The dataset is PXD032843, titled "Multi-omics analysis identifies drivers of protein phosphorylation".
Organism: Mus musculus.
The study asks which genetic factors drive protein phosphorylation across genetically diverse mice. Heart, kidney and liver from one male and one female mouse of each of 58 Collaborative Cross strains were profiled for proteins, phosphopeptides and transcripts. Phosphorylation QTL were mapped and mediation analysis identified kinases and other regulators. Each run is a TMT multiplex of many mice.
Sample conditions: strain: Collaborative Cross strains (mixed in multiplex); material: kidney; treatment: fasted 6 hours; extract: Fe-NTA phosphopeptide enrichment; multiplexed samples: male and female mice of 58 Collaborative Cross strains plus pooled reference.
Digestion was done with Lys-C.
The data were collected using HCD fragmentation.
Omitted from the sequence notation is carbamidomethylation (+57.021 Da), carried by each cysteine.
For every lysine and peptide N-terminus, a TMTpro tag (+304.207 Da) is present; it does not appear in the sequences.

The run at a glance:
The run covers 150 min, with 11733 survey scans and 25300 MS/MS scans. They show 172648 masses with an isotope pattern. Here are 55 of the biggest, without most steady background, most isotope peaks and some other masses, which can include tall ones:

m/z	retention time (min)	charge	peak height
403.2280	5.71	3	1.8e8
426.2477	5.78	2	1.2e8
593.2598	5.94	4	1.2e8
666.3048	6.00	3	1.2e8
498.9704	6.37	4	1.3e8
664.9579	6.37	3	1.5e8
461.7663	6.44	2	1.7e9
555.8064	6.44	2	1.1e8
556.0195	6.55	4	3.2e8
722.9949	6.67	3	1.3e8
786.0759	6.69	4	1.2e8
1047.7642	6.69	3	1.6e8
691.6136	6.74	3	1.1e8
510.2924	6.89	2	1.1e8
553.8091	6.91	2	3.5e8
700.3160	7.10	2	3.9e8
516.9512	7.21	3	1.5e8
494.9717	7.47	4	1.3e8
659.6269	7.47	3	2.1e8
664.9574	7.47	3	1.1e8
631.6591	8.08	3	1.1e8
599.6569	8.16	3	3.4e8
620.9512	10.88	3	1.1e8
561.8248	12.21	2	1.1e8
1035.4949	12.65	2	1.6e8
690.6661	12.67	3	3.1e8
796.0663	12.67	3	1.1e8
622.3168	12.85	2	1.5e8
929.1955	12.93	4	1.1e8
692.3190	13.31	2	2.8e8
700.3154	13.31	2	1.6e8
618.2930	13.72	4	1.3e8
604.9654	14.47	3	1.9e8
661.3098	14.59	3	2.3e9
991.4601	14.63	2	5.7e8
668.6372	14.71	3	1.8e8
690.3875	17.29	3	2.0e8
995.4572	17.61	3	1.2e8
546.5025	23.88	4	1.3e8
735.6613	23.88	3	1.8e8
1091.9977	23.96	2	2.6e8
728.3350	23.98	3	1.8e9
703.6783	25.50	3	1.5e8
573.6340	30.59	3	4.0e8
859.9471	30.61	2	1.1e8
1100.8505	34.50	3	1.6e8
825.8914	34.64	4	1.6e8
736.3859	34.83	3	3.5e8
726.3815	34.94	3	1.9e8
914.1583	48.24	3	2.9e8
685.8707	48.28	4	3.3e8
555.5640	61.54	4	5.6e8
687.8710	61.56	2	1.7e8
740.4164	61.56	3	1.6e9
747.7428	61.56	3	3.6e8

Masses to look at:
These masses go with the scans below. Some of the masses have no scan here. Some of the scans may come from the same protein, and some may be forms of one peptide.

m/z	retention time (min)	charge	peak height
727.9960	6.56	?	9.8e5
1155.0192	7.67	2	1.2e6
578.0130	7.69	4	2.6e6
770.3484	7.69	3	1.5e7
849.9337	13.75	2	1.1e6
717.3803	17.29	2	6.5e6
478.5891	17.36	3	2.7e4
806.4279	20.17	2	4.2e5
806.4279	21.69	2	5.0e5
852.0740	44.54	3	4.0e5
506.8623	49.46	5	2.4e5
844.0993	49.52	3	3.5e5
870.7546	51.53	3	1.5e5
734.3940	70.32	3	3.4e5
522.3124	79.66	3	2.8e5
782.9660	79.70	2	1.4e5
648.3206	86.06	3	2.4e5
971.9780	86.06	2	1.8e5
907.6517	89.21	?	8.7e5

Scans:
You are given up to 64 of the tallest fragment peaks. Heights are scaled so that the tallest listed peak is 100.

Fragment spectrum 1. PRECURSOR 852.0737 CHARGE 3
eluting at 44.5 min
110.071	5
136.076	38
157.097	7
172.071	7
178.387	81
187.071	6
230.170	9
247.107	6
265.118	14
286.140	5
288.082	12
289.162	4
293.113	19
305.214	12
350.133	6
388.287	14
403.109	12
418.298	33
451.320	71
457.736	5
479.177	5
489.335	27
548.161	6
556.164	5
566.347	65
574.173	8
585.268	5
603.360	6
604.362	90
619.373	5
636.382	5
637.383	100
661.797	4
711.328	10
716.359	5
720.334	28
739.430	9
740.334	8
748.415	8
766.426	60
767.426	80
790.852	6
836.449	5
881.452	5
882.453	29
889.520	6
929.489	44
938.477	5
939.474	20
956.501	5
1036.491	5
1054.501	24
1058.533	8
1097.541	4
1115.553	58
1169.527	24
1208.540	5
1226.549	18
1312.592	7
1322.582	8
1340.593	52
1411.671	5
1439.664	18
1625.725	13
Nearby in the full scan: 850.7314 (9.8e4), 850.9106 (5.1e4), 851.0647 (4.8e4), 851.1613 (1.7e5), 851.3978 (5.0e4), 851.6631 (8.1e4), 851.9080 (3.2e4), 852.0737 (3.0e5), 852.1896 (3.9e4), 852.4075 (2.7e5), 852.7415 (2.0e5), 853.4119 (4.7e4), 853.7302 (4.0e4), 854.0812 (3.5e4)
Peak identities:
mz,ion
451.320,y1 +K
566.347,y2 +D
637.383,y3 +A
766.426,y4 +E
929.489,y5 +Y
1058.533,y6 +E
1115.553,y7 +G
418.298,b1 +L
489.335,b2 +A
604.362,b3 +D
767.426,b4 +Y
882.453,b5 +N[+0.9840]
939.474,b6 +G
1054.501,b7 +D
1169.527,b8 +D
1226.549,b9 +G
1340.593,b10 +N
1439.664,b11 +V
1625.725,b13 +GE
619.373,y3-H2O
748.415,y4-H2O
1097.541,y7-H2O
1036.491,b7-H2O
1208.540,b9-H2O
1322.582,b10-H2O
739.430,a4
1312.592,a10
1411.671,a11
157.097,internal VG
172.071,internal GN
187.071,internal AD
265.118,internal EY-CO
286.140,internal VGE
288.082,internal N[+0.9840]GD
293.113,internal EY
350.133,internal ADY
403.109,internal N[+0.9840]GDD
479.177,internal GEYE
136.076,imm Y
305.214,tag ion
Match: LADYN[+0.9840]GDDGNVGEYEADK
Posterior probability: 99%
Other candidates: none

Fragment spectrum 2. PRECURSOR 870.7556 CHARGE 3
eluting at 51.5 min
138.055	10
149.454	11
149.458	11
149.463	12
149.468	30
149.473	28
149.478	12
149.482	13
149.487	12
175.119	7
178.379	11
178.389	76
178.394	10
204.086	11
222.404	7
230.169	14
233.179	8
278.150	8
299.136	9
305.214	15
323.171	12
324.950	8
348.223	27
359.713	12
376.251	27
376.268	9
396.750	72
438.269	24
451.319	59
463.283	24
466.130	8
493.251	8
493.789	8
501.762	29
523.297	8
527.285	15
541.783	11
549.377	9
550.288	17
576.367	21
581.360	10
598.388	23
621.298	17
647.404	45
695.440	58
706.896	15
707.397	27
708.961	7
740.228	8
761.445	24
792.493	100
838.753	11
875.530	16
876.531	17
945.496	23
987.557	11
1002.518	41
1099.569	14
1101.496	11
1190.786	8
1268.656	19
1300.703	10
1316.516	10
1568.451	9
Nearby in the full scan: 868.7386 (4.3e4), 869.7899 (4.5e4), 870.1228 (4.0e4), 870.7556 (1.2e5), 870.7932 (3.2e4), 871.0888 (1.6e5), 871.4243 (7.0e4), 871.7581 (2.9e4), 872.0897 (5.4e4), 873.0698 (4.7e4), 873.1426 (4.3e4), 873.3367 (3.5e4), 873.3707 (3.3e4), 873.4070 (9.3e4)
Peak identities:
mz,ion
451.319,y1 +K
598.388,y2 +F
695.440,y3 +P
348.223,y3 2+
792.493,y4 +P
396.750,y4 2+
376.251,b1 +A
463.283,b2 +S
576.367,b3 +I
647.404,b4 +A
761.445,b5 +N
581.360,y2-NH3
875.530,y5-H3PO4
438.269,y5-H3PO4 2+
706.896,y11-H3PO4 2+
945.496,b7-H3PO4
1002.518,b8-H3PO4
1099.569,b9-H3PO4
323.171,internal GPPA
305.214,tag ion
876.531,y5-H3PO4 isotope
Match: ASIANS[+79.9663]DGPPAGSQT[+79.9663]PPFK
Posterior probability: 95%
Other candidates: ASIANS[+79.9663]DGPPAGS[+79.9663]QTPPFK (prob. 5%)

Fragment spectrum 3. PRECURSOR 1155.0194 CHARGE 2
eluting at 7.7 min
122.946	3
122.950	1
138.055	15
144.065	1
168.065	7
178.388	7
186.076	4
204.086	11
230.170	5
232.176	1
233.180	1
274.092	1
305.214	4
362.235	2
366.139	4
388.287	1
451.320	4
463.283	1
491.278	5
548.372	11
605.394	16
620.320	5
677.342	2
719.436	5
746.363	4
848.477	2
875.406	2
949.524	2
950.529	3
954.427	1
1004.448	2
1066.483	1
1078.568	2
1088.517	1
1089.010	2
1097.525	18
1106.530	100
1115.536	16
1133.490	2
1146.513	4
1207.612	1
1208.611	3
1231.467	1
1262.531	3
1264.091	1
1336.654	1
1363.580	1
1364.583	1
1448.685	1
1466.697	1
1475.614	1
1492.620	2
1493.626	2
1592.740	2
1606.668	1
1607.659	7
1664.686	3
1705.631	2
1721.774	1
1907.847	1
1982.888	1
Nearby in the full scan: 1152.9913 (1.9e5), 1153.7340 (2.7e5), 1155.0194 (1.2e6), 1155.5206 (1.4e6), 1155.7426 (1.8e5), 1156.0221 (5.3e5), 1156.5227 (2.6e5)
Peak identities:
mz,ion
451.320,y1 +K
548.372,y2 +P
605.394,y3 +G
719.436,y4 +N
848.477,y5 +E
949.524,y6 +T
1078.568,y7 +E
1207.612,y8 +E
1336.654,y9 +E
362.235,b1 +G
491.278,b2 +E
620.320,b3 +E
677.342,b4 +G
1231.467,b8
746.363,b5-H3PO4
875.406,b6-H3PO4
1004.448,b7-H3PO4
1133.490,b8-H3PO4
1262.531,b9-H3PO4
1363.580,b10-H3PO4
1492.620,b11-H3PO4
1606.668,b12-H3PO4
463.283,a2
1146.513,p-NH3 2+
305.214,tag ion
950.529,y6 isotope
1364.583,b10-H3PO4 isotope
1493.626,b11-H3PO4 isotope
Match: GEEGS[+79.9663]EEEETENGPK
Posterior probability: 99%
Other candidates: none

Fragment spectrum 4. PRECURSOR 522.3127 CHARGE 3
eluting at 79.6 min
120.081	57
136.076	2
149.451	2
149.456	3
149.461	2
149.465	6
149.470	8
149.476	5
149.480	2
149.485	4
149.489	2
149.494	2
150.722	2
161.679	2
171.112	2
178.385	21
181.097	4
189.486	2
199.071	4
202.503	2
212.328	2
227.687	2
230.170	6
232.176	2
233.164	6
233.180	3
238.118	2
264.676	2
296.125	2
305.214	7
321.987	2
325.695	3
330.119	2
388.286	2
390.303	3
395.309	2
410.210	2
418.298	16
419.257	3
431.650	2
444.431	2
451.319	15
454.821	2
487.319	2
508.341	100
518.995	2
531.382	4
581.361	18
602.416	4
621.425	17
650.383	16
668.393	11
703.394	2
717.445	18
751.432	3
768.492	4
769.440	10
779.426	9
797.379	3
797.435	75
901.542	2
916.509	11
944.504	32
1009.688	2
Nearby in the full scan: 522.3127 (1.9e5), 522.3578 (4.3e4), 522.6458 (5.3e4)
Peak identities:
mz,ion
451.319,y1 +K
508.341,y2 +G
621.425,y3 +L
768.492,y4 +F
418.298,b1 +L
581.361,b2 +Y
668.393,b3 +S
797.435,b4 +E
944.504,b5 +F
650.383,b3-H2O
779.426,b4-H2O
390.303,a1
769.440,a4
916.509,a5
171.112,internal LG
120.081,imm F
136.076,imm Y
305.214,tag ion
Match: LYSEFLGK
Posterior probability: 95%
Other candidates: none

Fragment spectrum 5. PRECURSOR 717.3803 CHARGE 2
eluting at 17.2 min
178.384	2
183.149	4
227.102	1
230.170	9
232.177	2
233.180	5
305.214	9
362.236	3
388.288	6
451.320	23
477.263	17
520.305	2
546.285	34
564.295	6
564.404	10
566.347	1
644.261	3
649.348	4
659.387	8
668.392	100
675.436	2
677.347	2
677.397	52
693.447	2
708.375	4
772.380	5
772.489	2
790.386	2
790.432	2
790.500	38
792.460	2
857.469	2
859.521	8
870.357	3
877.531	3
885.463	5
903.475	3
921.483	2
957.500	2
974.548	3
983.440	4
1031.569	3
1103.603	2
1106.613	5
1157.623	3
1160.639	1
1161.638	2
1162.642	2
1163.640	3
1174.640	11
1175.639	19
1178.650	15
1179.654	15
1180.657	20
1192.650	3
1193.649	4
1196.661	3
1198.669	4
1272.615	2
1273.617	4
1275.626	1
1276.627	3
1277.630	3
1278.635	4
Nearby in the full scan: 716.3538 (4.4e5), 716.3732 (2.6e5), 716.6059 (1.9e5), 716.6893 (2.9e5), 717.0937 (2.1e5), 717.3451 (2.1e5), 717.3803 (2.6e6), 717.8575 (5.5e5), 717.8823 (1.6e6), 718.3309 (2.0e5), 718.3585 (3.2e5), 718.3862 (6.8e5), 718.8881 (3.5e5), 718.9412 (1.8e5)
Peak identities:
mz,ion
451.320,y1 +K
564.404,y2 +L
693.447,y3 +E
790.500,y4 +P
957.500,y5 +S[+79.9663]
362.236,b1 +G
477.263,b2 +D
644.261,b3 +S[+79.9663]
870.357,b5 +PE
983.440,b6 +L
675.436,y3-H2O
772.489,y4-H2O
859.521,y5-H3PO4
974.548,y6-H3PO4
546.285,b3-H3PO4
772.380,b5-H3PO4
885.463,b6-H3PO4
668.392,p-H3PO4 2+
708.375,p-H2O 2+
227.102,internal PE
305.214,tag ion
Match: GDS[+79.9663]PELK
Posterior probability: 99%
Other candidates: none

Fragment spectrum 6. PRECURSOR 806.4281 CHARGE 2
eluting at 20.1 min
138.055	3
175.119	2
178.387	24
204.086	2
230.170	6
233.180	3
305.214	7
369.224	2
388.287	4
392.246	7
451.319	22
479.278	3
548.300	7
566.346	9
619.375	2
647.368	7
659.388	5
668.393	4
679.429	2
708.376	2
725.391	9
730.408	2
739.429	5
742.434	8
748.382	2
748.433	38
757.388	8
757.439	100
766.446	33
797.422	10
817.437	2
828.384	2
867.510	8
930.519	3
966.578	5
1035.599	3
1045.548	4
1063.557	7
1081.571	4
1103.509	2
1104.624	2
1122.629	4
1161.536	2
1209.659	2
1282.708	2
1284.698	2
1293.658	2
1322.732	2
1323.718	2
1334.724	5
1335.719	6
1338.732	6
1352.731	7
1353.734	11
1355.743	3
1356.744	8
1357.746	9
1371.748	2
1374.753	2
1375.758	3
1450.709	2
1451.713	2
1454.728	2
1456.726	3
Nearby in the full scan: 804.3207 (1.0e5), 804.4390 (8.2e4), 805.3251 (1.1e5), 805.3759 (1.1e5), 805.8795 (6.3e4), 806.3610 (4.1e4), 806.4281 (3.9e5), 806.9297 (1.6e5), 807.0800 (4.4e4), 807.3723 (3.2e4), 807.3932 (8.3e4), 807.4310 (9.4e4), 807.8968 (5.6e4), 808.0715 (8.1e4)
Peak identities:
mz,ion
451.319,y1 +K
566.346,y2 +D
679.429,y3 +I
867.510,y5 +TS
966.578,y6 +V
392.246,b1 +S
479.278,b2 +S
1161.536,b8
1035.599,y7-H3PO4
1122.629,y8-H3PO4
548.300,b3-H3PO4
647.368,b4-H3PO4
828.384,b5-H2O
1063.557,b8-H3PO4
757.439,p-H3PO4 2+
797.422,p-H2O 2+
305.214,tag ion
Match: SSS[+79.9663]VTSIDK
Posterior probability: 95%
Other candidates: none

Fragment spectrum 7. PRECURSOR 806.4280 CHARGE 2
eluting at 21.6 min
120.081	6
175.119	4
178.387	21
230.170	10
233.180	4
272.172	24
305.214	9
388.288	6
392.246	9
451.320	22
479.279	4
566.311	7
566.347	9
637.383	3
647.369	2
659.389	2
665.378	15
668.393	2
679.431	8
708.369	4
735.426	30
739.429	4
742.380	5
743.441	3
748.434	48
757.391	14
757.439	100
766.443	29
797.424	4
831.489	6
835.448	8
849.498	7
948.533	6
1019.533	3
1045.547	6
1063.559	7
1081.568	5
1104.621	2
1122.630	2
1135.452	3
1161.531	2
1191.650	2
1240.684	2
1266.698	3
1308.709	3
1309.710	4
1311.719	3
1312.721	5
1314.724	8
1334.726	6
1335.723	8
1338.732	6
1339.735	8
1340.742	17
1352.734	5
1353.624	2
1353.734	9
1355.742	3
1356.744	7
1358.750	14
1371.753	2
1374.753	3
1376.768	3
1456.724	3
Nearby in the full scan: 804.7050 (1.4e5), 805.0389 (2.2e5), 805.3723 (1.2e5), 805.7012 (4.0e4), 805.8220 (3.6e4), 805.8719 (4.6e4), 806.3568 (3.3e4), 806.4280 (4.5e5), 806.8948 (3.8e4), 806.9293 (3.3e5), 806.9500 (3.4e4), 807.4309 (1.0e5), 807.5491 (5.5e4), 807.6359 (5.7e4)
The same precursor as scan 6, but 2 min later. A modification may sit on another residue here, which would move the fragments between the two sites. Recurring here: scan 6's b1, b2, b8, y1, y2 and y3.
Peak identities:
mz,ion
451.320,y1 +K
566.347,y2 +D
679.431,y3 +I
392.246,b1 +S
479.279,b2 +S
566.311,b3 +S
665.378,b4 +V
1161.531,b8
849.498,y5-H3PO4
1122.630,y8-H3PO4
647.369,b4-H2O
835.448,b6-H3PO4
948.533,b7-H3PO4
1063.559,b8-H3PO4
637.383,a4
757.439,p-H3PO4 2+
797.424,p-H2O 2+
305.214,tag ion
Match: SSSVT[+79.9663]SIDK
Posterior probability: 50%
Other candidates: SSSVTS[+79.9663]IDK (prob. 45%)

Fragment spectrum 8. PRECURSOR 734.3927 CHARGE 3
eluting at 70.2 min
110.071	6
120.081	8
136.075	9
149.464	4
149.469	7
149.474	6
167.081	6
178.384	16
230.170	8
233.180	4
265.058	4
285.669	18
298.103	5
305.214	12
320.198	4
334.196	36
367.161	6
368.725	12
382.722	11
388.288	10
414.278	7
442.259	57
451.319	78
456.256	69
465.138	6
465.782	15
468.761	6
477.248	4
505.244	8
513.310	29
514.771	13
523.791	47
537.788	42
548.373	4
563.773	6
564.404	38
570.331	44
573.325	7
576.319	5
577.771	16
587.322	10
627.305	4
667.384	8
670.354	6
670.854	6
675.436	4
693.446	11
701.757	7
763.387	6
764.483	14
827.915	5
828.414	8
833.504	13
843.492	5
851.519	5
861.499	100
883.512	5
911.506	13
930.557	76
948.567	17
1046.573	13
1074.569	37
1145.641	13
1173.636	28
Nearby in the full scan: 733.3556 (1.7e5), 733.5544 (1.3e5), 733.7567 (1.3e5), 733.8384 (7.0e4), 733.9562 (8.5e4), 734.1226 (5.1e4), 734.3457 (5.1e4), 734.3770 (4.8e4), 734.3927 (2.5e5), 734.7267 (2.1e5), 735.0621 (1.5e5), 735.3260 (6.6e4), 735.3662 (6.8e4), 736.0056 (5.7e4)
Peak identities:
mz,ion
451.319,y1 +K
564.404,y2 +L
693.446,y3 +E
764.483,y4 +A
514.771,y6 2+ +PS[+79.9663]
513.310,b2 +HA
570.331,b3 +G
285.669,b3 2+
667.384,b4 +P
334.196,b4 2+
382.722,b5 2+ +P
911.506,b6 +F
456.256,b6 2+
1074.569,b7 +Y
537.788,b7 2+
1173.636,b8 +V
587.322,b8 2+
675.436,y3-H2O
833.504,y5-H3PO4
930.557,y6-H3PO4
465.782,y6-H3PO4 2+
670.354,b10-H3PO4 2+
414.278,a1
883.512,a6
1046.573,a7
1145.641,a8
265.058,internal PS[+79.9663]
465.138,internal PS[+79.9663]AE
505.244,internal PPFY
110.071,imm H
120.081,imm F
136.075,imm Y
305.214,tag ion
670.854,b10-H3PO4 2+ isotope
Match: HAGPPFYVPS[+79.9663]AELK
Posterior probability: 99%
Other candidates: none

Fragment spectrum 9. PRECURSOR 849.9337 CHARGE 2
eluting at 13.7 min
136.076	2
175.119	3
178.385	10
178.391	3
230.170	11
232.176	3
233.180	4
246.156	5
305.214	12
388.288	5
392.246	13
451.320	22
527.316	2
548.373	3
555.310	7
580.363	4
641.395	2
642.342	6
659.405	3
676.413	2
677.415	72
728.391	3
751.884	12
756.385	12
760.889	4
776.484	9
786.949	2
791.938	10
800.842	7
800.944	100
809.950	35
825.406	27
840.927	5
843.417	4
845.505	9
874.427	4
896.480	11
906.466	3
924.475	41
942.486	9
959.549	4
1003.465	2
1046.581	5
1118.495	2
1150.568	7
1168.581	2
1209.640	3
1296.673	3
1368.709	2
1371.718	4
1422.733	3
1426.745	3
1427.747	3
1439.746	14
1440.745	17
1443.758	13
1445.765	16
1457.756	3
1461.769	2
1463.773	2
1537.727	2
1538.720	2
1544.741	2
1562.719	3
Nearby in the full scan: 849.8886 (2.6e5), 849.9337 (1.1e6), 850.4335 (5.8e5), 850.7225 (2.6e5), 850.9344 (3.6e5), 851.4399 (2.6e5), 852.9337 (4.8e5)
Peak identities:
mz,ion
451.320,y1 +K
580.363,y2 +E
677.415,y3 +P
776.484,y4 +V
392.246,b1 +S
555.310,b2 +Y
642.342,b3 +S
756.385,b4 +N
659.405,y3-H2O
845.505,y5-H3PO4
959.549,y6-H3PO4
1046.581,y7-H3PO4
1209.640,y8-H3PO4
825.406,b5-H3PO4
924.475,b6-H3PO4
1150.568,b8-H3PO4
527.316,a2
728.391,a4
800.944,p-H3PO4 2+
840.927,p-H2O 2+
136.076,imm Y
305.214,tag ion
Match: SYSNS[+79.9663]VPEK
Posterior probability: 99%
Other candidates: none

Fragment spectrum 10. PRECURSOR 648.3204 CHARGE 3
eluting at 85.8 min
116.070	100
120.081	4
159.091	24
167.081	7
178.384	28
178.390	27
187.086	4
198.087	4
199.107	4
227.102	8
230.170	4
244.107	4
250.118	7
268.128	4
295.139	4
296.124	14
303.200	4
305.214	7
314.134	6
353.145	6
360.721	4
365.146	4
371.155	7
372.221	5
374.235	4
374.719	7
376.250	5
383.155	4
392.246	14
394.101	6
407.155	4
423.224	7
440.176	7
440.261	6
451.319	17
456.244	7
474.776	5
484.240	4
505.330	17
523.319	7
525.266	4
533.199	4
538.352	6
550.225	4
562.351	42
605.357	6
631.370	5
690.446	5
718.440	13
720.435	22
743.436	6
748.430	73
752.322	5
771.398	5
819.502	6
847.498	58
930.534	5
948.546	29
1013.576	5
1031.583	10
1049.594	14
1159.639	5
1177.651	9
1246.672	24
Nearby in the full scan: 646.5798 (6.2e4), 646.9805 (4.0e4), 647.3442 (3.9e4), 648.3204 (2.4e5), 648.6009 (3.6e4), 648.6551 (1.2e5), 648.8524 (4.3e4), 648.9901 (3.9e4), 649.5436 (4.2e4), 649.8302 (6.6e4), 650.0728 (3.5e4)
Peak identities:
mz,ion
116.070,y1 +P
392.246,b1 +S
505.330,b2 +I
562.351,b3 +G
748.430,b4 +W
847.498,b5 +V
948.546,b6 +T
1049.594,b7 +T
1177.651,b8 +Q
484.240,y5-H2O
930.534,b6-H2O
1031.583,b7-H2O
1159.639,b8-H2O
1246.672,b9-H3PO4
720.435,a4
819.502,a5
199.107,internal PE-CO
227.102,internal PE
244.107,internal GW
296.124,internal PES-H2O
314.134,internal PES
371.155,internal PESG
394.101,internal S[+79.9663]PE
159.091,imm W
305.214,tag ion
Match: SIGWVTTQS[+79.9663]PESGIP
Posterior probability: 85%
Other candidates: SIGWVTTQSPES[+79.9663]GIP (prob. 15%)

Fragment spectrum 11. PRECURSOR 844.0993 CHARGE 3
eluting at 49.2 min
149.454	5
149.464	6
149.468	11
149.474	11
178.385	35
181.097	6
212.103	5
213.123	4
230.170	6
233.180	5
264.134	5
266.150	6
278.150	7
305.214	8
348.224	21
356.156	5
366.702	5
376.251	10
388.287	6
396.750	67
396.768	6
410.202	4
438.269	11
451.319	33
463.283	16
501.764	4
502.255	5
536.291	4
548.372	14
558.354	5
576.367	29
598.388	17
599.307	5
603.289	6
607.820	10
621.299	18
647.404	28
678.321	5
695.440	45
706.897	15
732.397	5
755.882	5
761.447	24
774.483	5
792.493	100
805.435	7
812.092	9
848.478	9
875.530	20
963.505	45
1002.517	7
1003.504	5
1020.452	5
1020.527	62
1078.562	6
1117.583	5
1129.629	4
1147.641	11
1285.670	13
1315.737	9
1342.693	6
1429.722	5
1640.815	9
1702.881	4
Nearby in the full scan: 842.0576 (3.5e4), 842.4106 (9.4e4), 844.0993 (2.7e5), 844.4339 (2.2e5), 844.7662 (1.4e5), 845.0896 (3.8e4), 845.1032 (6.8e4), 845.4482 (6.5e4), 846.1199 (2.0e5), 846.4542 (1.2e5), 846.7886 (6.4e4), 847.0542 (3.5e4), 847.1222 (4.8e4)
Relative to scan 2, this peptide measures about 79.97 Da lighter. The peaks in common include scan 2's b4, b5, y1, y2, y3, y3 2+, y4 and y4 2+.
Peak identities:
mz,ion
451.319,y1 +K
598.388,y2 +F
695.440,y3 +P
348.224,y3 2+
792.493,y4 +P
396.750,y4 2+
755.882,y11 2+
376.251,b1 +A
463.283,b2 +S
576.367,b3 +I
647.404,b4 +A
761.447,b5 +N
848.478,b6 +S
963.505,b7 +D
1020.527,b8 +G
1117.583,b9 +P
1285.670,b11 +PA
1342.693,b12 +G
1429.722,b13 +S
774.483,y4-H2O
875.530,y5-H3PO4
438.269,y5-H3PO4 2+
1147.641,y8-H3PO4
1315.737,y10-H3PO4
706.897,y11-H3PO4 2+
558.354,b3-H2O
1002.517,b8-H2O
1003.504,b8-NH3
1640.815,b15-H3PO4
548.372,a3
266.150,internal PPA
410.202,internal PPAGS
305.214,tag ion
Match: ASIANSDGPPAGSQT[+79.9663]PPFK
Posterior probability: 98%
Other candidates: none

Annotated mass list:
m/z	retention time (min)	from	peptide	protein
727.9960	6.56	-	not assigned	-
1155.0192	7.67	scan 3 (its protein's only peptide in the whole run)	GEEGS[+79.9663]EEEETENGPK	Ctr9 (rests on one peptide)
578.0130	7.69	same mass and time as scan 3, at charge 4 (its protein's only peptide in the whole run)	GEEGS[+79.9663]EEEETENGPK	Ctr9 (rests on one peptide)
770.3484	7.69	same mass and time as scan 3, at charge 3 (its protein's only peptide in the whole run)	GEEGS[+79.9663]EEEETENGPK	Ctr9 (rests on one peptide)
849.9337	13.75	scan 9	SYSNS[+79.9663]VPEK	Slc5a12
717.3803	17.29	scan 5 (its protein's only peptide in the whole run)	GDS[+79.9663]PELK	Dab2ip (rests on one peptide)
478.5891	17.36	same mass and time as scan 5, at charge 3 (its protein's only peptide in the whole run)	GDS[+79.9663]PELK	Dab2ip (rests on one peptide)
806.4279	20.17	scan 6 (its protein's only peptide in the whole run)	SSS[+79.9663]VTSIDK	Stxbp5 (rests on one peptide)
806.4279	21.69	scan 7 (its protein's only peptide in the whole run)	SSSVT[+79.9663]SIDK (site uncertain)	Stxbp5 (rests on one peptide)
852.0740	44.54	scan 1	LADYN[+0.9840]GDDGNVGEYEADK	Golm2
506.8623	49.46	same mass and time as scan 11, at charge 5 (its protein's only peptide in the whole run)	ASIANSDGPPAGSQT[+79.9663]PPFK	Phactr2 (rests on one peptide)
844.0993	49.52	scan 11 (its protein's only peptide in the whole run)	ASIANSDGPPAGSQT[+79.9663]PPFK	Phactr2 (rests on one peptide)
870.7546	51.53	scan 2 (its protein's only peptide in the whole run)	ASIANS[+79.9663]DGPPAGSQT[+79.9663]PPFK (site uncertain)	Phactr2 (rests on one peptide)
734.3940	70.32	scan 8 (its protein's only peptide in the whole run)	HAGPPFYVPS[+79.9663]AELK	Tpmt (rests on one peptide)
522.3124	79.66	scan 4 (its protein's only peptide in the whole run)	LYSEFLGK	Gstm3 (or a close relative) (rests on one peptide)
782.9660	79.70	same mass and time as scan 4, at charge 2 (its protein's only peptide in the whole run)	LYSEFLGK	Gstm3 (or a close relative) (rests on one peptide)
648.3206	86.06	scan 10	SIGWVTTQS[+79.9663]PESGIP (site uncertain)	Isoform 1 of Glycerol kinase (Q64516-1) (or a close relative)
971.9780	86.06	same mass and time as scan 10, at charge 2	SIGWVTTQS[+79.9663]PESGIP (site uncertain)	Isoform 1 of Glycerol kinase (Q64516-1) (or a close relative)
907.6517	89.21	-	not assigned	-